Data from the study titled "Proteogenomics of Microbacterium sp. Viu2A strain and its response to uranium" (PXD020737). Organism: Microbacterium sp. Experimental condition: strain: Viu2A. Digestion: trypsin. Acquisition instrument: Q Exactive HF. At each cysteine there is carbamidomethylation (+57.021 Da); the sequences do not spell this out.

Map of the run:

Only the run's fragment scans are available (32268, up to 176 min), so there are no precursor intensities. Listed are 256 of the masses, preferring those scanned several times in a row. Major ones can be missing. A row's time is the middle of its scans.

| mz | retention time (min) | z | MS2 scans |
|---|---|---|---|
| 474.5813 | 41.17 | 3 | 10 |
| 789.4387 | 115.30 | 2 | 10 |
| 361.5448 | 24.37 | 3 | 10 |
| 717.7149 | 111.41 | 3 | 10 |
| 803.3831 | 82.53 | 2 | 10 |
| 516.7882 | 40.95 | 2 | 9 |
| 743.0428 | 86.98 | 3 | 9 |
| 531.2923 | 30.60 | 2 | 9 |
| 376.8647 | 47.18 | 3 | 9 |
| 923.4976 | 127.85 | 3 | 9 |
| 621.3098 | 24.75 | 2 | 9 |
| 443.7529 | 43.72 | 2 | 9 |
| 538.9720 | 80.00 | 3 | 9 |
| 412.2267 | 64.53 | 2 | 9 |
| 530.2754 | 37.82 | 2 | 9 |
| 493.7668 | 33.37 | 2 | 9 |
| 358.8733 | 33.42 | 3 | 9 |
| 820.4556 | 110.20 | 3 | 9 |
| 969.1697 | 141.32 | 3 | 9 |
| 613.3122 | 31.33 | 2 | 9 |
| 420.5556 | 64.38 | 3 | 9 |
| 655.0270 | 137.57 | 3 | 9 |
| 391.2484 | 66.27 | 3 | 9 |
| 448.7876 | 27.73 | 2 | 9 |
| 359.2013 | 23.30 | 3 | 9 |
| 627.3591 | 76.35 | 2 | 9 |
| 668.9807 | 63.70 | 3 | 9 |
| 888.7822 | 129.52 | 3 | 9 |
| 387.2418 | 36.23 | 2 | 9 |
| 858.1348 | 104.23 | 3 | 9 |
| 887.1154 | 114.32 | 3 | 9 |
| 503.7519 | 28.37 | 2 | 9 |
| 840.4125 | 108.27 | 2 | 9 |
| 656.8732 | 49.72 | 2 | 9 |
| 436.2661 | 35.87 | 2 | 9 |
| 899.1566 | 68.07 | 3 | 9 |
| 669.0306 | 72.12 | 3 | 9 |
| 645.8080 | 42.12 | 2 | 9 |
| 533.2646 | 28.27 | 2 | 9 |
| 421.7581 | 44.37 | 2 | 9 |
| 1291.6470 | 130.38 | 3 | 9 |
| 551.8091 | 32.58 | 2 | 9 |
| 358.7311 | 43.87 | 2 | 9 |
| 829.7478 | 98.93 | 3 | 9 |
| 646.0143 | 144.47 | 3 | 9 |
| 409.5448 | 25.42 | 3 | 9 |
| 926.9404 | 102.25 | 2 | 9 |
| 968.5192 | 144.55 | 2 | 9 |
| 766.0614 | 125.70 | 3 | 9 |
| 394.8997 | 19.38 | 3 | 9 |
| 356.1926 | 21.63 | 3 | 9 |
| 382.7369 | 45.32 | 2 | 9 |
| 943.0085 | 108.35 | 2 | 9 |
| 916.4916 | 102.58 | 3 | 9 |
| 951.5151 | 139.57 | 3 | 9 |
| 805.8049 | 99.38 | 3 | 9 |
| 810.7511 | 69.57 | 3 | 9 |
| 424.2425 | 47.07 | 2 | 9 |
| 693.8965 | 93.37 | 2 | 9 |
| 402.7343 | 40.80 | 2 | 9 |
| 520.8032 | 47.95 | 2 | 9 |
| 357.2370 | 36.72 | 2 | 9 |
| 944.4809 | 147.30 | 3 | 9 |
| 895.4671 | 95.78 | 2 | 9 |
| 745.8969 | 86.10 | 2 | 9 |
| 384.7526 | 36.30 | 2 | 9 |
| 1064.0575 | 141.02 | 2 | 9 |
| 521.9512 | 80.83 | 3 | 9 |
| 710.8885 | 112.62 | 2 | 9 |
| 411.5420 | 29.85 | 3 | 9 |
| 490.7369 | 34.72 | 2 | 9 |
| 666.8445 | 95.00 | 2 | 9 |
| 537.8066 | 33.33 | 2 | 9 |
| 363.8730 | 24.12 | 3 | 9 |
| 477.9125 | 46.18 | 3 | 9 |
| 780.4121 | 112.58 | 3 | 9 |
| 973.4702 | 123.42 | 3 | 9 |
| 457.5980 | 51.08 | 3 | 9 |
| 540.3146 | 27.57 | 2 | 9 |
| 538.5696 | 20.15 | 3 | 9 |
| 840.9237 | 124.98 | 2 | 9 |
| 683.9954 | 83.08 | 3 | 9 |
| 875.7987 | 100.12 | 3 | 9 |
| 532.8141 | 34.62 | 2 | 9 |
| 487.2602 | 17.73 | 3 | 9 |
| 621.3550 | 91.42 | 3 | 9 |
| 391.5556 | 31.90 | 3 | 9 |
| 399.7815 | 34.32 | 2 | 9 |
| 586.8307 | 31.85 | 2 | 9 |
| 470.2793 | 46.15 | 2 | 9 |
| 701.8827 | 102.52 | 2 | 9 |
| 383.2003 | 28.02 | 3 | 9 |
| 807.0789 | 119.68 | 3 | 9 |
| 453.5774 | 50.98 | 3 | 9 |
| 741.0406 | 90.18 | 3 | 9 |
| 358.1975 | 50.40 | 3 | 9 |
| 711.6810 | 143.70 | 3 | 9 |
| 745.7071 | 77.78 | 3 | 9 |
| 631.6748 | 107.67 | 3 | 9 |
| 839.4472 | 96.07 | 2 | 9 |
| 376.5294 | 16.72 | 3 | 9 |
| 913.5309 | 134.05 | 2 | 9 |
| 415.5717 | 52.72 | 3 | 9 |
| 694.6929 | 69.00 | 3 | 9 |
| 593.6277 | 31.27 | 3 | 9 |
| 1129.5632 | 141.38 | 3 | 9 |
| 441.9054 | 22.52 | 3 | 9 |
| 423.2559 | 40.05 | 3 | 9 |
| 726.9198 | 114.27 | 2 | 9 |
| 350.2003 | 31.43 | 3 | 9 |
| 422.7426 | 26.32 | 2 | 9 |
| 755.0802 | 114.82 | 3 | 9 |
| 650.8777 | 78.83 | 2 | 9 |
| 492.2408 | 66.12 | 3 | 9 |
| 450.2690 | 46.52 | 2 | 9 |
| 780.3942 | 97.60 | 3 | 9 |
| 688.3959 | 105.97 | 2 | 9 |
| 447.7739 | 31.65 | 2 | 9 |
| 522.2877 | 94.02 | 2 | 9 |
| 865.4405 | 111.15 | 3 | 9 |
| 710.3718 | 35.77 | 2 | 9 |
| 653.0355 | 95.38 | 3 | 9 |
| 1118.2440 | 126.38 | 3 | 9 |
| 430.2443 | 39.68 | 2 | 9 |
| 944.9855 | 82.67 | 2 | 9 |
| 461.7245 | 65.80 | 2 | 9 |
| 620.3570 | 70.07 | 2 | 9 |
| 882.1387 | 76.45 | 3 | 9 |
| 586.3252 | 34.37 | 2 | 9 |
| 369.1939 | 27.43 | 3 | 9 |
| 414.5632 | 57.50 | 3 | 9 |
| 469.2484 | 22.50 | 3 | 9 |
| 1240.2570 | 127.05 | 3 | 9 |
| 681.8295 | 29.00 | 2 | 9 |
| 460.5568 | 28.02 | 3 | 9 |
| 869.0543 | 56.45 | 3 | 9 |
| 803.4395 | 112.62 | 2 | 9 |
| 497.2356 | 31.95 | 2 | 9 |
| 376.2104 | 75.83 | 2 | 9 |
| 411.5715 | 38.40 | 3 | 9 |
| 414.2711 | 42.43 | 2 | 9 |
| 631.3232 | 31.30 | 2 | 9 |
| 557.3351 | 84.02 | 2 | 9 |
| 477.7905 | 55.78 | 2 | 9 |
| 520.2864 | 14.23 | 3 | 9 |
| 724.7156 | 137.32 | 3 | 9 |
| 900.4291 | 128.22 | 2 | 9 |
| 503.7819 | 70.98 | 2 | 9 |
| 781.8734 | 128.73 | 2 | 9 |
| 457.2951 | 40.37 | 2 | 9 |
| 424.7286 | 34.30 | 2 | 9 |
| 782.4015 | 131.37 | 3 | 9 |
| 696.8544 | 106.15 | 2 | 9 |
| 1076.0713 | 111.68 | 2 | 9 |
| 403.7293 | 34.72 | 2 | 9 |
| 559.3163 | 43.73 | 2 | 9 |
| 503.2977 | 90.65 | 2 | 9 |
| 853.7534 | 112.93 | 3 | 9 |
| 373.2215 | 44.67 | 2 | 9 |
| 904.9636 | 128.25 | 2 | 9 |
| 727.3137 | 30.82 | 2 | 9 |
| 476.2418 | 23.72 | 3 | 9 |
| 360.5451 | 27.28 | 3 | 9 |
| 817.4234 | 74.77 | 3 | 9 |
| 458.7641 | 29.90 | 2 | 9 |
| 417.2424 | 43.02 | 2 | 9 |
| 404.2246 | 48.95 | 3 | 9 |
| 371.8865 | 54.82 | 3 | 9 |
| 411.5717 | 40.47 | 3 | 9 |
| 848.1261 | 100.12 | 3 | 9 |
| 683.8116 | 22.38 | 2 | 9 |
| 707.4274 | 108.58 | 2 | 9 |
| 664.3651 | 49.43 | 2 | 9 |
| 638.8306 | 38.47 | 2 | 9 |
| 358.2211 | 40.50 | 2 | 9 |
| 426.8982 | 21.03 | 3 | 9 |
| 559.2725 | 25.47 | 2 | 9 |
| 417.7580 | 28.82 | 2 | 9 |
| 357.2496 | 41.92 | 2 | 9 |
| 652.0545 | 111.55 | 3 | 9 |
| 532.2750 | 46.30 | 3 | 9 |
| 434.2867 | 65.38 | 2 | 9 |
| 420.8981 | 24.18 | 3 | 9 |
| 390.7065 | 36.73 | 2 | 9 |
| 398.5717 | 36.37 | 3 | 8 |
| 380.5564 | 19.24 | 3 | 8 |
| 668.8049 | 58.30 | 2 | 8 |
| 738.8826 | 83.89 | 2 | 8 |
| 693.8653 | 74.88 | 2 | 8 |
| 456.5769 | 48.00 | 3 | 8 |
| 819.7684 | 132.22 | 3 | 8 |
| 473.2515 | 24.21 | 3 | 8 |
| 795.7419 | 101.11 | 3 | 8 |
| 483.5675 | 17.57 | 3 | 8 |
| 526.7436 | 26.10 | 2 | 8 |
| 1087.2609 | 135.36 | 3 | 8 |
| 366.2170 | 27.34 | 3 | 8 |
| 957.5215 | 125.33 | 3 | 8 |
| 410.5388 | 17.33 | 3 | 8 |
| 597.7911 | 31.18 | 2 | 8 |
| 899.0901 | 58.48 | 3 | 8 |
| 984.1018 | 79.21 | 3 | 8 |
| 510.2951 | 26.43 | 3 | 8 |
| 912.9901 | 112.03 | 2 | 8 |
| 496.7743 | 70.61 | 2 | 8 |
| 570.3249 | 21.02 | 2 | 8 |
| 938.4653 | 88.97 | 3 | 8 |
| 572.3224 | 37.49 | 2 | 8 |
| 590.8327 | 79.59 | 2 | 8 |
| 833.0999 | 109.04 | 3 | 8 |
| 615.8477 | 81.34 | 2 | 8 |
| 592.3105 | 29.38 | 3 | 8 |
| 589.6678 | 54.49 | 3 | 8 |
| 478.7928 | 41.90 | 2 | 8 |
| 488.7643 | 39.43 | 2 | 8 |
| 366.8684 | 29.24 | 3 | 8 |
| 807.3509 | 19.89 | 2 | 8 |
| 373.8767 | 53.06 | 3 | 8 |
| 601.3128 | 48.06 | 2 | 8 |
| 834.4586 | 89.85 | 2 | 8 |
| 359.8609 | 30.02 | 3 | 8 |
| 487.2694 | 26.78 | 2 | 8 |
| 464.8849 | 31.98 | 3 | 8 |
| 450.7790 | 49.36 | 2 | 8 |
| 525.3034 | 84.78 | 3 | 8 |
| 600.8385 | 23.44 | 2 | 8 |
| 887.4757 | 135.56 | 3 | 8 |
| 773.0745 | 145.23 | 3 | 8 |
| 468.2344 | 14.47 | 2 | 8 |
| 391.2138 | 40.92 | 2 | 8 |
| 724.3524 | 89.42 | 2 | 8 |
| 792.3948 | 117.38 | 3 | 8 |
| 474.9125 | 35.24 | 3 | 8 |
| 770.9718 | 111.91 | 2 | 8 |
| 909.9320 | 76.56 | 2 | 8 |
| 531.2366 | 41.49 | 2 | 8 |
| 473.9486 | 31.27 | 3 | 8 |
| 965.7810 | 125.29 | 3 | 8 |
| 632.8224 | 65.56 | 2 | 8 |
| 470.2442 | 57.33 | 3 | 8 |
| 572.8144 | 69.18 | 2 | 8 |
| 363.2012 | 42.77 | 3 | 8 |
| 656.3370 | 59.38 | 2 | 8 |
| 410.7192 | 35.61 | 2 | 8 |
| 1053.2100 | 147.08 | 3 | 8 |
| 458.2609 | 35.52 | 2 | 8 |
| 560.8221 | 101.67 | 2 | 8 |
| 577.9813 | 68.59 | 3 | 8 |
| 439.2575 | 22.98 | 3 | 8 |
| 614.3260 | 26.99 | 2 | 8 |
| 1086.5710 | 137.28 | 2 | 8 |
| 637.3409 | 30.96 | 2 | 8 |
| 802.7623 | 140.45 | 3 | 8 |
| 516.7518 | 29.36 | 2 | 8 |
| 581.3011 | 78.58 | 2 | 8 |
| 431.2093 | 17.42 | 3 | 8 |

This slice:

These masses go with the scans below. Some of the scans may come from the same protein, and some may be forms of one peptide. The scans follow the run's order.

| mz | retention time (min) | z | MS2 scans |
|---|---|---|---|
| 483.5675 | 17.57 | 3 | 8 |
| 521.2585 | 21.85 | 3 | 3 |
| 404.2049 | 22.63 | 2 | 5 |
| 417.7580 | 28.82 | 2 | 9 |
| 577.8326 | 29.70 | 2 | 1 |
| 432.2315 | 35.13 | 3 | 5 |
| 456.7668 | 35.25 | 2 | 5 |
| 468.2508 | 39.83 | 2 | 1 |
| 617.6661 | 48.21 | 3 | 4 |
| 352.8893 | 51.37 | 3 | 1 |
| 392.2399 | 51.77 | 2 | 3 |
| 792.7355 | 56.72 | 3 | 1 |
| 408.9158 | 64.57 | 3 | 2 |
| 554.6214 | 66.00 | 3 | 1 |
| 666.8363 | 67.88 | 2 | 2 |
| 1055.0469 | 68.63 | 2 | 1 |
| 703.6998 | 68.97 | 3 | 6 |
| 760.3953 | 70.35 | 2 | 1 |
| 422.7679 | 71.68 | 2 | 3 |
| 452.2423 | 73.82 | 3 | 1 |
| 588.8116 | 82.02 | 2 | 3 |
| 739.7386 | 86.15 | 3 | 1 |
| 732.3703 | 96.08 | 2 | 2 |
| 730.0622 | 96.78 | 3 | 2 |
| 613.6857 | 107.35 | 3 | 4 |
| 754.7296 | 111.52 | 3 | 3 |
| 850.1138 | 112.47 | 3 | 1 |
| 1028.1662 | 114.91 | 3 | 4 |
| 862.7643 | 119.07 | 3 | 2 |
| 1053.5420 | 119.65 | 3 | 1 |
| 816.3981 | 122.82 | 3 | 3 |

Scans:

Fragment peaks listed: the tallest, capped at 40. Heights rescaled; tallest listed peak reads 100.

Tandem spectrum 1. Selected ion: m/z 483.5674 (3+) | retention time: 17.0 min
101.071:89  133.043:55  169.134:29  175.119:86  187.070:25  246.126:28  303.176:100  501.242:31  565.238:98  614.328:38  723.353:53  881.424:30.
Suggested sequence: ADQGPVSAPHADQR
Certainty: highly likely, 90%
Lower-ranked matches: -
Protein: 4-hydroxy-tetrahydrodipicolinate reductase (dapB, A0A4Y4BDY4, Microbacterium maritypicum)
Peak annotations:
101.071:89 [immonium Q]  133.043:55 [unassigned]  169.134:29 [unassigned]  175.119:86 [y1]  187.070:25 [b2]  246.126:28 [unassigned]  303.176:100 [y2]  501.242:31 [unassigned]  565.238:98 [unassigned]  614.328:38 [unassigned]  723.353:53 [y6]  881.424:30 [y8].

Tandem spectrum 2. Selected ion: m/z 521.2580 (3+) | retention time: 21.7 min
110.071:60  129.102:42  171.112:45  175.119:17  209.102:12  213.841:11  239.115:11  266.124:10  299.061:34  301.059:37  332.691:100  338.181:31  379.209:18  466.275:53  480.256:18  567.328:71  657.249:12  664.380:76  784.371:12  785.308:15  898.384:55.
Suggested sequence: LGAHTTSDDPTKYR
Certainty: almost certain, 99%
Lower-ranked matches: -
Protein: 2-oxoisovalerate dehydrogenase subunit alpha (F6W70_00380, A0AAD3X2B7, Microbacterium maritypicum)
Peak annotations:
110.071:60 [immonium H]  129.102:42 [unassigned]  171.112:45 [b2]  175.119:17 [y1]  209.102:12 [internal-AH]  213.841:11 [unassigned]  239.115:11 [internal-HT]  266.124:10 [internal-GAH]  299.061:34 [unassigned]  301.059:37 [unassigned]  332.691:100 [y5++]  338.181:31 [y2]  379.209:18 [b4]  466.275:53 [y3]  480.256:18 [b5]  567.328:71 [y4]  657.249:12 [unassigned]  664.380:76 [y5]  784.371:12 [unassigned]  785.308:15 [unassigned]  898.384:55 [b9].

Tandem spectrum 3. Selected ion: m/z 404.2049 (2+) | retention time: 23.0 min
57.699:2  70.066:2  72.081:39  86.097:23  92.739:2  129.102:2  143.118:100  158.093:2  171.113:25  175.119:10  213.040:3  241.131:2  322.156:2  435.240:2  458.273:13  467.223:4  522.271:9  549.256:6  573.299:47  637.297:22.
Suggested sequence: AVDSLM[+15.9949]R
Certainty: almost certain, 99%
Lower-ranked matches: -
Protein: 30S ribosomal protein S10 (rpsJ, A0ACD4B4C1, Microbacterium maritypicum)
Peak annotations:
57.699:2 [unassigned]  70.066:2 [unassigned]  72.081:39 [immonium V]  86.097:23 [immonium L/I]  92.739:2 [unassigned]  129.102:2 [unassigned]  143.118:100 [a2]  158.093:2 [y1-NH3]  171.113:25 [b2]  175.119:10 [y1]  213.040:3 [unassigned]  241.131:2 [unassigned]  322.156:2 [y2]  435.240:2 [y3]  458.273:13 [y4-CH4SO]  467.223:4 [unassigned]  522.271:9 [y4]  549.256:6 [unassigned]  573.299:47 [y5-CH4SO]  637.297:22 [y5].

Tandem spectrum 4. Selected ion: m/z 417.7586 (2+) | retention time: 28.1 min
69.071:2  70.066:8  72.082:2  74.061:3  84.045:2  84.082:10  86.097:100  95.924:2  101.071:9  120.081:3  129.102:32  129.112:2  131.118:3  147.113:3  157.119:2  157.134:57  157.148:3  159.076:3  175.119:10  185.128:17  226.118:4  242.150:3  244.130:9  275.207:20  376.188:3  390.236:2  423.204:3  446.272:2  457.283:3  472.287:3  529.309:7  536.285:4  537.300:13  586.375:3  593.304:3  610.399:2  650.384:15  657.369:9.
Suggested sequence: AIIFDKK
Certainty: almost certain, 99%
Lower-ranked matches: -
Protein: Glycerol kinase (glpK, A0AAD4A061, Microbacterium maritypicum)
Peak annotations:
69.071:2 [unassigned]  70.066:8 [unassigned]  72.082:2 [unassigned]  74.061:3 [unassigned]  84.045:2 [unassigned]  84.082:10 [immonium K-NH3]  86.097:100 [immonium L/I]  95.924:2 [unassigned]  101.071:9 [unassigned]  120.081:3 [immonium F]  129.102:32 [y1-H2O]  129.112:2 [unassigned]  131.118:3 [unassigned]  147.113:3 [y1]  157.119:2 [unassigned]  157.134:57 [a2]  157.148:3 [unassigned]  159.076:3 [unassigned]  175.119:10 [unassigned]  185.128:17 [b2]  226.118:4 [unassigned]  242.150:3 [unassigned]  244.130:9 [internal-DK]  275.207:20 [y2]  376.188:3 [internal-IFD]  390.236:2 [y3]  423.204:3 [unassigned]  446.272:2 [unassigned]  457.283:3 [unassigned]  472.287:3 [unassigned]  529.309:7 [unassigned]  536.285:4 [unassigned]  537.300:13 [y4]  586.375:3 [unassigned]  593.304:3 [unassigned]  610.399:2 [unassigned]  650.384:15 [y5]  657.369:9 [unassigned].

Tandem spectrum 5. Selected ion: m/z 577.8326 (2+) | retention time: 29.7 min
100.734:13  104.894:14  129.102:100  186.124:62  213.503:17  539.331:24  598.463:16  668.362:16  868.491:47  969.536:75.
Suggested sequence: GKTSIEPLGPR
Certainty: highly likely, 90%
Lower-ranked matches: -
Protein: DNA topoisomerase (ATP-hydrolyzing) (F6W70_08890, A0AAD3ZZX7, Microbacterium maritypicum)
Peak annotations:
100.734:13 [unassigned]  104.894:14 [unassigned]  129.102:100 [unassigned]  186.124:62 [b2]  213.503:17 [unassigned]  539.331:24 [y5]  598.463:16 [unassigned]  668.362:16 [unassigned]  868.491:47 [y8]  969.536:75 [y9].

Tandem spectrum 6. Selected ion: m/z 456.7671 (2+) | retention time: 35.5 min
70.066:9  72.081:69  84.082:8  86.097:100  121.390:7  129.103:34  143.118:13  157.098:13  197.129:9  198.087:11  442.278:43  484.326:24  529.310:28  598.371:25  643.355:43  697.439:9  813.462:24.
Suggested sequence: VGLNSPVAR
Certainty: almost certain, 99%
Lower-ranked matches: -
Protein: FAD-dependent oxidoreductase (NMQ05_01280, A0ACD4B6F0, Microbacterium maritypicum)
Peak annotations:
70.066:9 [immonium P]  72.081:69 [immonium V]  84.082:8 [unassigned]  86.097:100 [immonium L/I]  121.390:7 [unassigned]  129.103:34 [a2]  143.118:13 [unassigned]  157.098:13 [b2]  197.129:9 [internal-PV]  198.087:11 [unassigned]  442.278:43 [y4]  484.326:24 [unassigned]  529.310:28 [y5]  598.371:25 [unassigned]  643.355:43 [y6]  697.439:9 [unassigned]  813.462:24 [y8].

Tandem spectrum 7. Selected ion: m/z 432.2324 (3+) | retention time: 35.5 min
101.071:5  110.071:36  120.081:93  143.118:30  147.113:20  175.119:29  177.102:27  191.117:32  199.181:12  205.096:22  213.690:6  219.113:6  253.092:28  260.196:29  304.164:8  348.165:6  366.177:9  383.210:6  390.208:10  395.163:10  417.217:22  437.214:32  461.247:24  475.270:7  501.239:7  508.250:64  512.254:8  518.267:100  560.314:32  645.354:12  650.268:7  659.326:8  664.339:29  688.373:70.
Suggested sequence: HDIAAVGITNQR
Certainty: almost certain, 99%
Lower-ranked matches: -
Protein: Glycerol kinase (glpK, A0AAD4A061, Microbacterium maritypicum)
Peak annotations:
101.071:5 [immonium Q]  110.071:36 [immonium H]  120.081:93 [unassigned]  143.118:30 [unassigned]  147.113:20 [unassigned]  175.119:29 [y1]  177.102:27 [unassigned]  191.117:32 [unassigned]  199.181:12 [unassigned]  205.096:22 [unassigned]  213.690:6 [unassigned]  219.113:6 [b4++]  253.092:28 [b2]  260.196:29 [unassigned]  304.164:8 [b6++]  348.165:6 [b3-H2O]  366.177:9 [b3]  383.210:6 [unassigned]  390.208:10 [unassigned]  395.163:10 [unassigned]  417.217:22 [y3]  437.214:32 [b4]  461.247:24 [unassigned]  475.270:7 [unassigned]  501.239:7 [y4-NH3]  508.250:64 [b5]  512.254:8 [unassigned]  518.267:100 [y4]  560.314:32 [unassigned]  645.354:12 [unassigned]  650.268:7 [unassigned]  659.326:8 [unassigned]  664.339:29 [b7]  688.373:70 [y6].

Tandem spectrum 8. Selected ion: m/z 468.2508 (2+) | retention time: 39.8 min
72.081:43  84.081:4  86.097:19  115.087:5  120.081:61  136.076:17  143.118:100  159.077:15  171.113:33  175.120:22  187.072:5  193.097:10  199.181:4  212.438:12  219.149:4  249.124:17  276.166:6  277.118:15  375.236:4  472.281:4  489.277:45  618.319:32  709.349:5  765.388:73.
Suggested sequence: AVFENVTR
Certainty: almost certain, 99%
Lower-ranked matches: -
Protein: LemA family protein (F6W70_05135, A0A4Y4B5M3, Microbacterium maritypicum)
Peak annotations:
72.081:43 [immonium V]  84.081:4 [unassigned]  86.097:19 [unassigned]  115.087:5 [unassigned]  120.081:61 [immonium F]  136.076:17 [unassigned]  143.118:100 [a2]  159.077:15 [unassigned]  171.113:33 [b2]  175.120:22 [y1]  187.072:5 [unassigned]  193.097:10 [unassigned]  199.181:4 [unassigned]  212.438:12 [unassigned]  219.149:4 [unassigned]  249.124:17 [internal-FE-CO]  276.166:6 [y2]  277.118:15 [internal-FE]  375.236:4 [y3]  472.281:4 [unassigned]  489.277:45 [y4]  618.319:32 [y5]  709.349:5 [unassigned]  765.388:73 [y6].

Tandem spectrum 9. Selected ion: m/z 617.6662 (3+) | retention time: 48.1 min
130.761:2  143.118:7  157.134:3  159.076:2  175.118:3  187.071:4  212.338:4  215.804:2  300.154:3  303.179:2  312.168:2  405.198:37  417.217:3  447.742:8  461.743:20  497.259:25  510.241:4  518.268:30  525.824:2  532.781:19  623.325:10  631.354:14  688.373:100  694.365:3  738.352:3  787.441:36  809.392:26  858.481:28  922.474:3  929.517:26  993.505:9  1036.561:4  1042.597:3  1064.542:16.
Compared with scan 7, the neutral mass is about 556.30 Da heavier. The peaks in common include that scan's y1, y3, y4 and y6. Shifted by that mass, divided by the ion's charge: scan 7's b2 to 809.392 (b7 here), b3 to 922.474 (b8 here), b4 to 993.505 (b9 here), b4++ to 497.259 (b9++ here), b5 to 1064.542 (b10 here).
Suggested sequence: ADLTRHDIAAVGITNQR
Certainty: highly likely, 85%
Lower-ranked matches: ADITRHDIAAVGITNQR, less likely, 15%
Protein: Glycerol kinase (glpK, A0AAD4A061, Microbacterium maritypicum)
Peak annotations, assuming the first:
130.761:2 [unassigned]  143.118:7 [unassigned]  157.134:3 [unassigned]  159.076:2 [a2]  175.118:3 [y1]  187.071:4 [b2]  212.338:4 [unassigned]  215.804:2 [unassigned]  300.154:3 [b3]  303.179:2 [y2]  312.168:2 [unassigned]  405.198:37 [b7++]  417.217:3 [y3]  447.742:8 [unassigned]  461.743:20 [b8++]  497.259:25 [b9++]  510.241:4 [internal-TRHD]  518.268:30 [y4]  525.824:2 [unassigned]  532.781:19 [b10++]  623.325:10 [unassigned]  631.354:14 [y5]  688.373:100 [y6]  694.365:3 [b6]  738.352:3 [unassigned]  787.441:36 [y7]  809.392:26 [b7]  858.481:28 [y8]  922.474:3 [b8]  929.517:26 [y9]  993.505:9 [b9]  1036.561:4 [unassigned]  1042.597:3 [y10]  1064.542:16 [b10].

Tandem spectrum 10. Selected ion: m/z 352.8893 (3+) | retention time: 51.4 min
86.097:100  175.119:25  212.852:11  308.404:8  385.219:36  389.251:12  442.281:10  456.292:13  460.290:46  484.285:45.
Suggested sequence: LRDVIATLR
Certainty: almost certain, 99%
Lower-ranked matches: -
Protein: Uncharacterized protein (MLI01_22840, A0A4Y4B9C3, Microbacterium maritypicum)
Peak annotations:
86.097:100 [immonium L/I]  175.119:25 [y1]  212.852:11 [unassigned]  308.404:8 [unassigned]  385.219:36 [b3]  389.251:12 [y3]  442.281:10 [y4-H2O]  456.292:13 [a4]  460.290:46 [y4]  484.285:45 [b4].

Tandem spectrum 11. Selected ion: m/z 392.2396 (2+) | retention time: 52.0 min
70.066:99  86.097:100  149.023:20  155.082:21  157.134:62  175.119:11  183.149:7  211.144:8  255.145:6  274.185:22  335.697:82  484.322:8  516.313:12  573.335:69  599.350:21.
Suggested sequence: LPGLEVR
Certainty: highly likely, 95%
Lower-ranked matches: -
Protein: HAD-IIB family hydrolase (NMQ05_13930, A0ACD4B4F2, Microbacterium maritypicum)
Peak annotations:
70.066:99 [immonium P]  86.097:100 [immonium L/I]  149.023:20 [unassigned]  155.082:21 [internal-PG]  157.134:62 [unassigned]  175.119:11 [y1]  183.149:7 [a2]  211.144:8 [b2]  255.145:6 [unassigned]  274.185:22 [y2]  335.697:82 [y6++]  484.322:8 [unassigned]  516.313:12 [y4]  573.335:69 [y5]  599.350:21 [unassigned].

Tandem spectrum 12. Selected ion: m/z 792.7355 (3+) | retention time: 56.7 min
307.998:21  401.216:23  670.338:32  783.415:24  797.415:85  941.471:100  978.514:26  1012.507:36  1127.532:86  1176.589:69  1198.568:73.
Suggested sequence: RAAENAGIASSATPTGSGFGLGGGAAK
Certainty: about even, 60%
Lower-ranked matches: something unlisted, about even, 40%
Protein: Signal recognition particle protein (ffh, A0ACD4B1I5, Microbacterium maritypicum), if the peptide is right
Peak annotations:
307.998:21 [unassigned]  401.216:23 [unassigned]  670.338:32 [b7]  783.415:24 [b8]  797.415:85 [y19++]  941.471:100 [b10]  978.514:26 [y12]  1012.507:36 [unassigned]  1127.532:86 [unassigned]  1176.589:69 [y14]  1198.568:73 [unassigned].

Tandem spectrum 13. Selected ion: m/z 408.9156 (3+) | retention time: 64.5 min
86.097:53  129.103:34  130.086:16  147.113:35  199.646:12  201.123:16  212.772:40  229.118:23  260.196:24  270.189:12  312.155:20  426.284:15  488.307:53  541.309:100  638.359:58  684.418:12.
Suggested sequence: IRGVDPVDIIK
Certainty: almost certain, 99%
Lower-ranked matches: -
Protein: 2-oxoisovalerate dehydrogenase subunit alpha (F6W70_00380, A0AAD3X2B7, Microbacterium maritypicum)
Peak annotations:
86.097:53 [immonium L/I]  129.103:34 [y1-H2O]  130.086:16 [y1-NH3]  147.113:35 [y1]  199.646:12 [unassigned]  201.123:16 [internal-DI-CO]  212.772:40 [unassigned]  229.118:23 [internal-DI]  260.196:24 [y2]  270.189:12 [b2]  312.155:20 [internal-VDP]  426.284:15 [b4]  488.307:53 [y4]  541.309:100 [b5]  638.359:58 [b6]  684.418:12 [y6].

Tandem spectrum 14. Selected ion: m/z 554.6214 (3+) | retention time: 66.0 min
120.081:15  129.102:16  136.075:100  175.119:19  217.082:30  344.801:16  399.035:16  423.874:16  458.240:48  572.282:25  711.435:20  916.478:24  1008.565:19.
Suggested sequence: GGLKLELYTDNPEGR
Certainty: highly likely, 90%
Lower-ranked matches: -
Protein: Ribosome maturation factor RimM (rimM, A0ACD4B1K8, Microbacterium maritypicum)
Peak annotations:
120.081:15 [unassigned]  129.102:16 [unassigned]  136.075:100 [immonium Y]  175.119:19 [y1]  217.082:30 [internal-TD]  344.801:16 [unassigned]  399.035:16 [unassigned]  423.874:16 [unassigned]  458.240:48 [y4]  572.282:25 [y5]  711.435:20 [b7]  916.478:24 [unassigned]  1008.565:19 [unassigned].

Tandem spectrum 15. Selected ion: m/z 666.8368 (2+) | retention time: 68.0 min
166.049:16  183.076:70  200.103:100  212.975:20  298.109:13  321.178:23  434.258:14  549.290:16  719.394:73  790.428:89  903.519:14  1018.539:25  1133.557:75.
Suggested sequence: AQDDLAGLDLSSK
Certainty: almost certain, 99%
Lower-ranked matches: -
Protein: non-specific serine/threonine protein kinase (MLI01_01260, A0A4Y4B0H0, Microbacterium maritypicum)
Peak annotations:
166.049:16 [unassigned]  183.076:70 [b2-NH3]  200.103:100 [b2]  212.975:20 [unassigned]  298.109:13 [b3-NH3]  321.178:23 [y3]  434.258:14 [y4]  549.290:16 [y5]  719.394:73 [y7]  790.428:89 [y8]  903.519:14 [y9]  1018.539:25 [y10]  1133.557:75 [y11].

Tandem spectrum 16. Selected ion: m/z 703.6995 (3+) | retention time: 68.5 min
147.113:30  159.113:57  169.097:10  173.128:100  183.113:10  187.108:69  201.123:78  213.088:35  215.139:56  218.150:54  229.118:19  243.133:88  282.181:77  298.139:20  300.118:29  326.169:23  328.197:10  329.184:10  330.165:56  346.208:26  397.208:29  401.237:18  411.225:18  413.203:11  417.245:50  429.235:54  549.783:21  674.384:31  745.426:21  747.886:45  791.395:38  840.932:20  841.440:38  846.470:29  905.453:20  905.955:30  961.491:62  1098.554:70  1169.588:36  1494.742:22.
Suggested sequence: VSIEVSPDLAHDTAGTVAQAK
Certainty: almost certain, 99%
Lower-ranked matches: -
Protein: Transaldolase (tal, A0ACD4BAX5, Microbacterium maritypicum)
Peak annotations:
147.113:30 [y1]  159.113:57 [a2]  169.097:10 [b2-H2O]  173.128:100 [unassigned]  183.113:10 [unassigned]  187.108:69 [b2]  201.123:78 [y2-NH3]  213.088:35 [internal-PD]  215.139:56 [internal-IE-CO]  218.150:54 [y2]  229.118:19 [internal-EV]  243.133:88 [internal-IE]  282.181:77 [b3-H2O]  298.139:20 [unassigned]  300.118:29 [internal-SPD]  326.169:23 [internal-PDL]  328.197:10 [y3-H2O]  329.184:10 [y3-NH3]  330.165:56 [internal-SIE]  346.208:26 [y3]  397.208:29 [internal-PDLA]  401.237:18 [a4]  411.225:18 [b4-H2O]  413.203:11 [internal-EVSP]  417.245:50 [y4]  429.235:54 [b4]  549.783:21 [y11++]  674.384:31 [y7]  745.426:21 [y8]  747.886:45 [y15++]  791.395:38 [y16++]  840.932:20 [y17++]  841.440:38 [y17++ isotope]  846.470:29 [y9]  905.453:20 [y18++]  905.955:30 [y18++ isotope]  961.491:62 [y10]  1098.554:70 [y11]  1169.588:36 [y12]  1494.742:22 [y15].

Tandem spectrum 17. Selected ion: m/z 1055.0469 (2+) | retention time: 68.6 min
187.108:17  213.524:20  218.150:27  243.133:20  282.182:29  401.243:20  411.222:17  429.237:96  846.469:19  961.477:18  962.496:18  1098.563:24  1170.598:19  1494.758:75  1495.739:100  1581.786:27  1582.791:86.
The same neutral mass as scan 16, in a different charge state and at about the same time. Shared peaks include scan 16's b2, b4, y2, y9, y11 and y15.
Suggested sequence: VSIEVSPDLAHDTAGTVAQAK
Certainty: highly likely, 90%
Lower-ranked matches: -
Protein: Transaldolase (tal, A0ACD4BAX5, Microbacterium maritypicum)
Peak annotations:
187.108:17 [b2]  213.524:20 [unassigned]  218.150:27 [y2]  243.133:20 [internal-IE]  282.182:29 [b3-H2O]  401.243:20 [a4]  411.222:17 [b4-H2O]  429.237:96 [b4]  846.469:19 [y9]  961.477:18 [unassigned]  962.496:18 [unassigned]  1098.563:24 [y11]  1170.598:19 [unassigned]  1494.758:75 [y15]  1495.739:100 [unassigned]  1581.786:27 [y16]  1582.791:86 [unassigned].

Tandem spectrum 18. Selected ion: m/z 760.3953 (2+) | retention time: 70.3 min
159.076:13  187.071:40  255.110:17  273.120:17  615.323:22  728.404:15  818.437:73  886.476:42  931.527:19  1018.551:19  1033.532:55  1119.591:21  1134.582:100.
Suggested sequence: GSQITFSALGQSAPR
Certainty: highly likely, 90%
Lower-ranked matches: -
Protein: HAD-IIB family hydrolase (NMQ05_13930, A0ACD4B4F2, Microbacterium maritypicum)
Peak annotations:
159.076:13 [internal-SA]  187.071:40 [unassigned]  255.110:17 [b3-H2O]  273.120:17 [b3]  615.323:22 [y6]  728.404:15 [y7]  818.437:73 [unassigned]  886.476:42 [y9]  931.527:19 [unassigned]  1018.551:19 [unassigned]  1033.532:55 [y10]  1119.591:21 [unassigned]  1134.582:100 [y11].

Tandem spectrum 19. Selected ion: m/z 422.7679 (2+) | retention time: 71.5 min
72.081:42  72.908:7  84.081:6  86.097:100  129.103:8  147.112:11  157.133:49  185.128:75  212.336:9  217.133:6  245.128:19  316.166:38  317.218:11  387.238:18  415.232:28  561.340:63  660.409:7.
Suggested sequence: LAVPFAVK
Certainty: almost certain, 99%
Lower-ranked matches: -
Protein: 4-hydroxy-tetrahydrodipicolinate reductase (dapB, A0A4Y4BDY4, Microbacterium maritypicum)
Peak annotations:
72.081:42 [immonium V]  72.908:7 [unassigned]  84.081:6 [immonium K-NH3]  86.097:100 [immonium L/I]  129.103:8 [y1-H2O]  147.112:11 [y1]  157.133:49 [a2]  185.128:75 [b2]  212.336:9 [unassigned]  217.133:6 [internal-PF-CO]  245.128:19 [internal-PF]  316.166:38 [internal-PFA]  317.218:11 [y3]  387.238:18 [unassigned]  415.232:28 [internal-AVPF]  561.340:63 [y5]  660.409:7 [y6].

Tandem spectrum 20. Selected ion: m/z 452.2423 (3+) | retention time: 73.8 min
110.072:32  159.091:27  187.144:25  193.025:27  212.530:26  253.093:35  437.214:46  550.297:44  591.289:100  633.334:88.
Suggested sequence: HDIALTLGSGWGK
Certainty: highly likely, 90%
Lower-ranked matches: -
Protein: Purine-nucleoside phosphorylase (NMQ05_06340, A0ACD4BA13, Microbacterium maritypicum)
Peak annotations:
110.072:32 [immonium H]  159.091:27 [immonium W]  187.144:25 [unassigned]  193.025:27 [unassigned]  212.530:26 [unassigned]  253.093:35 [b2]  437.214:46 [b4]  550.297:44 [b5]  591.289:100 [y6]  633.334:88 [b6-H2O].

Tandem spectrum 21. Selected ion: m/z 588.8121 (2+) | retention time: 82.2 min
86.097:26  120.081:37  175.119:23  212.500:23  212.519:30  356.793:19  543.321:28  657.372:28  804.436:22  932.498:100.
Suggested sequence: FPGAFNPLSAR
Certainty: almost certain, 99%
Lower-ranked matches: -
Protein: Methylisocitrate lyase (prpB, A0AAD3ZYM9, Microbacterium maritypicum)
Peak annotations:
86.097:26 [immonium L/I]  120.081:37 [immonium F]  175.119:23 [y1]  212.500:23 [unassigned]  212.519:30 [unassigned]  356.793:19 [unassigned]  543.321:28 [y5]  657.372:28 [y6]  804.436:22 [y7]  932.498:100 [y9].

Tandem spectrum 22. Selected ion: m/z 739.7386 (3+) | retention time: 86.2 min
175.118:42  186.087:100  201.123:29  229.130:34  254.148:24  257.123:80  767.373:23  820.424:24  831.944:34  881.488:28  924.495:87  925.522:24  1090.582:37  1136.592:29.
Suggested sequence: GGAALSVASVTGRPIIFASTGER
Certainty: highly likely, 90%
Lower-ranked matches: -
Protein: Signal recognition particle protein (ffh, A0ACD4B1I5, Microbacterium maritypicum)
Peak annotations:
175.118:42 [y1]  186.087:100 [b3]  201.123:29 [internal-LS]  229.130:34 [a4]  254.148:24 [unassigned]  257.123:80 [b4]  767.373:23 [y7]  820.424:24 [unassigned]  831.944:34 [unassigned]  881.488:28 [unassigned]  924.495:87 [y18++]  925.522:24 [unassigned]  1090.582:37 [y10]  1136.592:29 [unassigned].

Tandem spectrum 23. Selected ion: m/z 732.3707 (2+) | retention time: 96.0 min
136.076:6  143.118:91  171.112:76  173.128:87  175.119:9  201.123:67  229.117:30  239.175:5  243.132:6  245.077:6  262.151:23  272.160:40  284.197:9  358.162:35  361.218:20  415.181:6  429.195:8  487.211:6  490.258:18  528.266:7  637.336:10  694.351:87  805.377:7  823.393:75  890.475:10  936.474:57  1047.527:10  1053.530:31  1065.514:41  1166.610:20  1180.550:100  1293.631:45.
Suggested sequence: AVIDELEGFEVSR
Certainty: almost certain, 99%
Lower-ranked matches: -
Protein: 4-hydroxy-tetrahydrodipicolinate reductase (dapB, A0A4Y4BDY4, Microbacterium maritypicum)
Peak annotations:
136.076:6 [unassigned]  143.118:91 [a2]  171.112:76 [b2]  173.128:87 [unassigned]  175.119:9 [y1]  201.123:67 [internal-ID-CO]  229.117:30 [internal-ID]  239.175:5 [unassigned]  243.132:6 [internal-EL]  245.077:6 [internal-DE]  262.151:23 [y2]  272.160:40 [unassigned]  284.197:9 [b3]  358.162:35 [internal-IDE]  361.218:20 [y3]  415.181:6 [unassigned]  429.195:8 [internal-ELEG]  487.211:6 [unassigned]  490.258:18 [y4]  528.266:7 [b5]  637.336:10 [y5]  694.351:87 [y6]  805.377:7 [y7-H2O]  823.393:75 [y7]  890.475:10 [unassigned]  936.474:57 [y8]  1047.527:10 [unassigned]  1053.530:31 [unassigned]  1065.514:41 [y9]  1166.610:20 [unassigned]  1180.550:100 [y10]  1293.631:45 [y11].

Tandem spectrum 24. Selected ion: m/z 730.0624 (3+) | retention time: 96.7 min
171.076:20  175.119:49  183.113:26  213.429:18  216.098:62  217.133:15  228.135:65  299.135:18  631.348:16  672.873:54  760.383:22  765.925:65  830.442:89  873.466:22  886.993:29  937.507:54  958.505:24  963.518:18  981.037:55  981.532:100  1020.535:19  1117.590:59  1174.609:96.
Suggested sequence: GAVSTLESVAQAVGGSSATALRR
Certainty: highly likely, 90%
Lower-ranked matches: -
Protein: Uncharacterized protein (MLI01_22840, A0A4Y4B9C3, Microbacterium maritypicum)
Peak annotations:
171.076:20 [unassigned]  175.119:49 [y1]  183.113:26 [unassigned]  213.429:18 [unassigned]  216.098:62 [unassigned]  217.133:15 [unassigned]  228.135:65 [b3]  299.135:18 [unassigned]  631.348:16 [unassigned]  672.873:54 [y14++]  760.383:22 [unassigned]  765.925:65 [y16++]  830.442:89 [y17++]  873.466:22 [unassigned]  886.993:29 [y18++]  937.507:54 [y19++]  958.505:24 [y10-NH3]  963.518:18 [unassigned]  981.037:55 [y20++]  981.532:100 [y20++ isotope]  1020.535:19 [unassigned]  1117.590:59 [unassigned]  1174.609:96 [unassigned].
Likely co-fragmented peptide: SGAAGPFLEDVLER (2+), giving b3 at 216.098 | y6 at 760.383 | y7 at 873.466 | y8 at 1020.535 | y9 at 1117.590 | y10 at 1174.609

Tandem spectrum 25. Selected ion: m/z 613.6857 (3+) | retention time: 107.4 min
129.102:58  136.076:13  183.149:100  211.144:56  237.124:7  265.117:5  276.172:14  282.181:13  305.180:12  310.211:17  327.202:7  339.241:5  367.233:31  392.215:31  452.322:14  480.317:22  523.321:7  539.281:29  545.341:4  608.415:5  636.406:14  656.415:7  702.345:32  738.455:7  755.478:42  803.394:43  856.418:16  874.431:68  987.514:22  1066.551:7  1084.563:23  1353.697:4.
Suggested sequence: FKPIVGLPLATYFSGTK
Certainty: almost certain, 99%
Lower-ranked matches: -
Protein: Glycerol kinase (glpK, A0AAD4A061, Microbacterium maritypicum)
Peak annotations:
129.102:58 [y1-H2O]  136.076:13 [immonium Y]  183.149:100 [internal-PI-CO]  211.144:56 [internal-PI]  237.124:7 [internal-TY-CO]  265.117:5 [internal-TY]  276.172:14 [b2]  282.181:13 [internal-PLA]  305.180:12 [y3]  310.211:17 [internal-PIV]  327.202:7 [unassigned]  339.241:5 [internal-KPI]  367.233:31 [internal-PIVG]  392.215:31 [y4]  452.322:14 [unassigned]  480.317:22 [internal-PIVGL]  523.321:7 [unassigned]  539.281:29 [y5]  545.341:4 [unassigned]  608.415:5 [unassigned]  636.406:14 [unassigned]  656.415:7 [unassigned]  702.345:32 [y6]  738.455:7 [b7-NH3]  755.478:42 [b7]  803.394:43 [y7]  856.418:16 [y8-H2O]  874.431:68 [y8]  987.514:22 [y9]  1066.551:7 [y10-H2O]  1084.563:23 [y10]  1353.697:4 [unassigned].

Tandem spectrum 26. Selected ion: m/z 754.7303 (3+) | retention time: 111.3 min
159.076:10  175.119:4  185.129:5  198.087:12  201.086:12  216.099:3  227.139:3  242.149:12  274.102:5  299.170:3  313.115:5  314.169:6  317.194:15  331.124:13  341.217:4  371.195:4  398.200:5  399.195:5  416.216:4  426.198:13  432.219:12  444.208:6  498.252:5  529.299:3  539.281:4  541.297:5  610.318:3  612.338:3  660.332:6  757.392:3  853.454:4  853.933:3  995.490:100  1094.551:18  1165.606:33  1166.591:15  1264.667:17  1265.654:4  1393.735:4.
Suggested sequence: GTGDLLAELQVAVPTHLDDAAR
Certainty: almost certain, 99%
Lower-ranked matches: -
Protein: DnaJ domain-containing protein (NMQ05_16870, A0ACD4B5J1, Microbacterium maritypicum)
Peak annotations:
159.076:10 [b2]  175.119:4 [y1]  185.129:5 [internal-LA]  198.087:12 [b3-H2O]  201.086:12 [internal-AE]  216.099:3 [b3]  227.139:3 [unassigned]  242.149:12 [internal-LQ]  274.102:5 [internal-TGD]  299.170:3 [internal-QVA]  313.115:5 [b4-H2O]  314.169:6 [internal-LAE]  317.194:15 [y3]  331.124:13 [b4]  341.217:4 [internal-LQV]  371.195:4 [internal-ELQ]  398.200:5 [unassigned]  399.195:5 [y7++]  416.216:4 [a5]  426.198:13 [b5-H2O]  432.219:12 [y4]  444.208:6 [b5]  498.252:5 [y9++]  529.299:3 [unassigned]  539.281:4 [b6-H2O]  541.297:5 [unassigned]  610.318:3 [b7-H2O]  612.338:3 [unassigned]  660.332:6 [y6]  757.392:3 [unassigned]  853.454:4 [y16++]  853.933:3 [unassigned]  995.490:100 [y9]  1094.551:18 [y10]  1165.606:33 [y11]  1166.591:15 [unassigned]  1264.667:17 [y12]  1265.654:4 [unassigned]  1393.735:4 [unassigned].

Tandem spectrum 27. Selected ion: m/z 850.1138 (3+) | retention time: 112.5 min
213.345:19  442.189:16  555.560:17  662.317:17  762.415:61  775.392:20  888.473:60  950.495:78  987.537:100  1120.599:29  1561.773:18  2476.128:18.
Suggested sequence: GRFDWILVPSEQGLSTPVVYER
Certainty: highly likely, 90%
Lower-ranked matches: -
Protein: 4-(Cytidine 5'-diphospho)-2-C-methyl-D-erythritol kinase (NMQ05_12645, A0ACD4B358, Microbacterium maritypicum)
Peak annotations:
213.345:19 [unassigned]  442.189:16 [unassigned]  555.560:17 [unassigned]  662.317:17 [unassigned]  762.415:61 [y6]  775.392:20 [b6]  888.473:60 [b7]  950.495:78 [y8]  987.537:100 [b8]  1120.599:29 [y10]  1561.773:18 [y14]  2476.128:18 [unassigned].

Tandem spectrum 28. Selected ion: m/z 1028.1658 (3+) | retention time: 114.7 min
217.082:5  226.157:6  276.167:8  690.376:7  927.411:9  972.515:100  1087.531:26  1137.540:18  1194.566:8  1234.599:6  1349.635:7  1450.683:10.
Suggested sequence: AKGFDTFCPLGPVIETDFDPANATIETR
Certainty: highly likely, 90%
Lower-ranked matches: -
Protein: Fumarylacetoacetate hydrolase family protein (NMQ05_10020, A0ACD4B1T4, Microbacterium maritypicum)
Peak annotations:
217.082:5 [internal-DT]  226.157:6 [unassigned]  276.167:8 [y2]  690.376:7 [y6]  927.411:9 [b8]  972.515:100 [y9]  1087.531:26 [y10]  1137.540:18 [b10]  1194.566:8 [b11]  1234.599:6 [y11]  1349.635:7 [y12]  1450.683:10 [y13].

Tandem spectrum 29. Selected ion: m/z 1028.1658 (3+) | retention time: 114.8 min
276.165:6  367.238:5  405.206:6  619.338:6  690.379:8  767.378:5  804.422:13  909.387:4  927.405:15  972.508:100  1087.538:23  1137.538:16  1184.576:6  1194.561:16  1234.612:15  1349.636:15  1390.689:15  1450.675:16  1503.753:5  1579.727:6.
Same precursor as scan 28 and at about the same time. Shared peaks include scan 28's b11, y2, y6, y9, y10, y11, y12 and y13.
Suggested sequence: AKGFDTFCPLGPVIETDFDPANATIETR
Certainty: almost certain, 99%
Lower-ranked matches: -
Protein: Fumarylacetoacetate hydrolase family protein (NMQ05_10020, A0ACD4B1T4, Microbacterium maritypicum)
Peak annotations:
276.165:6 [y2]  367.238:5 [unassigned]  405.206:6 [y3]  619.338:6 [y5]  690.379:8 [y6]  767.378:5 [b7]  804.422:13 [y7]  909.387:4 [b8-H2O]  927.405:15 [b8]  972.508:100 [y9]  1087.538:23 [y10]  1137.538:16 [b10]  1184.576:6 [unassigned]  1194.561:16 [b11]  1234.612:15 [y11]  1349.636:15 [y12]  1390.689:15 [b13]  1450.675:16 [y13]  1503.753:5 [b14]  1579.727:6 [y14].

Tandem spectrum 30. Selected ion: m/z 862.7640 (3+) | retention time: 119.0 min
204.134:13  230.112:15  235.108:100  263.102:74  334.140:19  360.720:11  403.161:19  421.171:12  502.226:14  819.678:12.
Suggested sequence: DFASVTQFAADHYEVTVLSTSLGK
Certainty: about even, 60%
Lower-ranked matches: something unlisted, about even, 40%
Protein: General stress protein 17M-like domain-containing protein (F6W70_05560, A0AAD3ZZD7, Microbacterium maritypicum), if the peptide is right
Peak annotations:
204.134:13 [y2]  230.112:15 [internal-TQ]  235.108:100 [a2]  263.102:74 [b2]  334.140:19 [b3]  360.720:11 [unassigned]  403.161:19 [b4-H2O]  421.171:12 [b4]  502.226:14 [b5-H2O]  819.678:12 [unassigned].

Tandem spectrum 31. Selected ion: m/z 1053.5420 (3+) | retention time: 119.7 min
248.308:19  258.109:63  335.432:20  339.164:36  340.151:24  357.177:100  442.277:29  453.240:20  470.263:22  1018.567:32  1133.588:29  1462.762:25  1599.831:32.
Suggested sequence: QEVILSGPGESLTFTHDTIDSALAYAPGIR
Certainty: highly likely, 90%
Lower-ranked matches: -
Protein: 4-hydroxy-tetrahydrodipicolinate reductase (dapB, A0A4Y4BDY4, Microbacterium maritypicum)
Peak annotations:
248.308:19 [unassigned]  258.109:63 [b2]  335.432:20 [unassigned]  339.164:36 [b3-H2O]  340.151:24 [b3-NH3]  357.177:100 [b3]  442.277:29 [y4]  453.240:20 [b4-NH3]  470.263:22 [b4]  1018.567:32 [y10]  1133.588:29 [y11]  1462.762:25 [y14]  1599.831:32 [y15].

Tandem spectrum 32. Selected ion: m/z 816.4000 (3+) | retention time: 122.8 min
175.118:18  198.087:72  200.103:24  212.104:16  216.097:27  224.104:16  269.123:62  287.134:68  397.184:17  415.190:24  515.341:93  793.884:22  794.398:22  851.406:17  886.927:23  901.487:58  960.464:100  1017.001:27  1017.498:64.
Suggested sequence: GASAQLFADVEAEAADAAEDLRAR
Certainty: highly likely, 90%
Lower-ranked matches: -
Protein: 2-oxoisovalerate dehydrogenase subunit alpha (F6W70_00380, A0AAD3X2B7, Microbacterium maritypicum)
Peak annotations:
175.118:18 [y1]  198.087:72 [b3-H2O]  200.103:24 [internal-AQ]  212.104:16 [unassigned]  216.097:27 [b3]  224.104:16 [unassigned]  269.123:62 [b4-H2O]  287.134:68 [b4]  397.184:17 [b5-H2O]  415.190:24 [b5]  515.341:93 [y4]  793.884:22 [y15++]  794.398:22 [unassigned]  851.406:17 [y16++]  886.927:23 [y17++]  901.487:58 [y8]  960.464:100 [b10]  1017.001:27 [y19++]  1017.498:64 [y19++ isotope].

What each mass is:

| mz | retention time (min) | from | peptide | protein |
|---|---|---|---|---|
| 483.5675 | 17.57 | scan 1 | ADQGPVSAPHADQR | dapB |
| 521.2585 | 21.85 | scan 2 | LGAHTTSDDPTKYR | 2-oxoisovalerate dehydrogenase subunit alpha (A0AAD3X2B7) |
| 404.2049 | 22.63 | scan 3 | AVDSLM[+15.9949]R | rpsJ |
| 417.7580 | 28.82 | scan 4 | AIIFDKK | glpK |
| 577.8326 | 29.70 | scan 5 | GKTSIEPLGPR | DNA topoisomerase (ATP-hydrolyzing) (A0AAD3ZZX7) |
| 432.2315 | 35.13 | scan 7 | HDIAAVGITNQR | glpK |
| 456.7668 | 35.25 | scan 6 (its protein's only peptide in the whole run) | VGLNSPVAR | FAD-dependent oxidoreductase (A0ACD4B6F0) (rests on one peptide) |
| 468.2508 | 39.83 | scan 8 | AVFENVTR | LemA family protein (A0A4Y4B5M3) |
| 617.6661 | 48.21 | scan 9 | ADLTRHDIAAVGITNQR | glpK |
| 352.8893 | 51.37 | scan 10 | LRDVIATLR | Uncharacterized protein (A0A4Y4B9C3) |
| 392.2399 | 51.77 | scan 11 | LPGLEVR | HAD-IIB family hydrolase (A0ACD4B4F2) |
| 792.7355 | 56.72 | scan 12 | RAAENAGIASSATPTGSGFGLGGGAAK (uncertain) | ffh, if the peptide is right |
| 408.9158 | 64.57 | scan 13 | IRGVDPVDIIK | 2-oxoisovalerate dehydrogenase subunit alpha (A0AAD3X2B7) |
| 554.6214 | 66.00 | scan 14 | GGLKLELYTDNPEGR | rimM |
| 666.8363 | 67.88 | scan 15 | AQDDLAGLDLSSK | non-specific serine/threonine protein kinase (A0A4Y4B0H0) |
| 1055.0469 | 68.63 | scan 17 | VSIEVSPDLAHDTAGTVAQAK | tal |
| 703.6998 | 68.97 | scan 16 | VSIEVSPDLAHDTAGTVAQAK | tal |
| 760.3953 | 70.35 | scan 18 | GSQITFSALGQSAPR | HAD-IIB family hydrolase (A0ACD4B4F2) |
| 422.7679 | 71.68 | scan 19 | LAVPFAVK | dapB |
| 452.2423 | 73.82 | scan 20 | HDIALTLGSGWGK | Purine-nucleoside phosphorylase (A0ACD4BA13) |
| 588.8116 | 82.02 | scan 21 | FPGAFNPLSAR | prpB |
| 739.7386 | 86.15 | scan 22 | GGAALSVASVTGRPIIFASTGER | ffh |
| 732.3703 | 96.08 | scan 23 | AVIDELEGFEVSR | dapB |
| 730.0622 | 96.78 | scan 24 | GAVSTLESVAQAVGGSSATALRR | Uncharacterized protein (A0A4Y4B9C3) |
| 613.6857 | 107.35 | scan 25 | FKPIVGLPLATYFSGTK | glpK |
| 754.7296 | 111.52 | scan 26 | GTGDLLAELQVAVPTHLDDAAR | DnaJ domain-containing protein (A0ACD4B5J1) |
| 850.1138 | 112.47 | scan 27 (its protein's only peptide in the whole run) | GRFDWILVPSEQGLSTPVVYER | 4-(Cytidine 5'-diphospho)-2-C-methyl-D-erythritol kinase (A0ACD4B358) (rests on one peptide) |
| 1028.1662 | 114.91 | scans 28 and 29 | AKGFDTFCPLGPVIETDFDPANATIETR | Fumarylacetoacetate hydrolase family protein (A0ACD4B1T4) |
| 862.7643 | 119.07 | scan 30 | DFASVTQFAADHYEVTVLSTSLGK (uncertain) | General stress protein 17M-like domain-containing protein (A0AAD3ZZD7), if the peptide is right |
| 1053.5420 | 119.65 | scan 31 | QEVILSGPGESLTFTHDTIDSALAYAPGIR | dapB |
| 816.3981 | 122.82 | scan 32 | GASAQLFADVEAEAADAAEDLRAR | 2-oxoisovalerate dehydrogenase subunit alpha (A0AAD3X2B7) |

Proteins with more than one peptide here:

- Scans 1, 19, 23 and 31: 4 peptides of 4-hydroxy-tetrahydrodipicolinate reductase (dapB, A0A4Y4BDY4, Microbacterium maritypicum). These scans cover residues 20-32, 155-168 and 191-228 of its 246 residues.
- Scans 2, 13 and 32: 3 peptides of 2-oxoisovalerate dehydrogenase subunit alpha (F6W70_00380, A0AAD3X2B7, Microbacterium maritypicum). These scans cover residues 103-113, 271-284 and 309-332 of its 375 residues.
- Scans 4, 7, 9 and 25: 4 peptides of Glycerol kinase (glpK, A0AAD4A061, Microbacterium maritypicum). These scans cover residues 17-23, 66-82 and 123-139 of its 504 residues.
- Scans 10 and 24: 2 peptides of Uncharacterized protein (MLI01_22840, A0A4Y4B9C3, Microbacterium maritypicum). These scans cover residues 58-66 and 81-103 of its 147 residues.
- Scans 11 and 18: 2 peptides of HAD-IIB family hydrolase (NMQ05_13930, A0ACD4B4F2, Microbacterium maritypicum). These scans cover residues 130-144 and 168-174 of its 251 residues.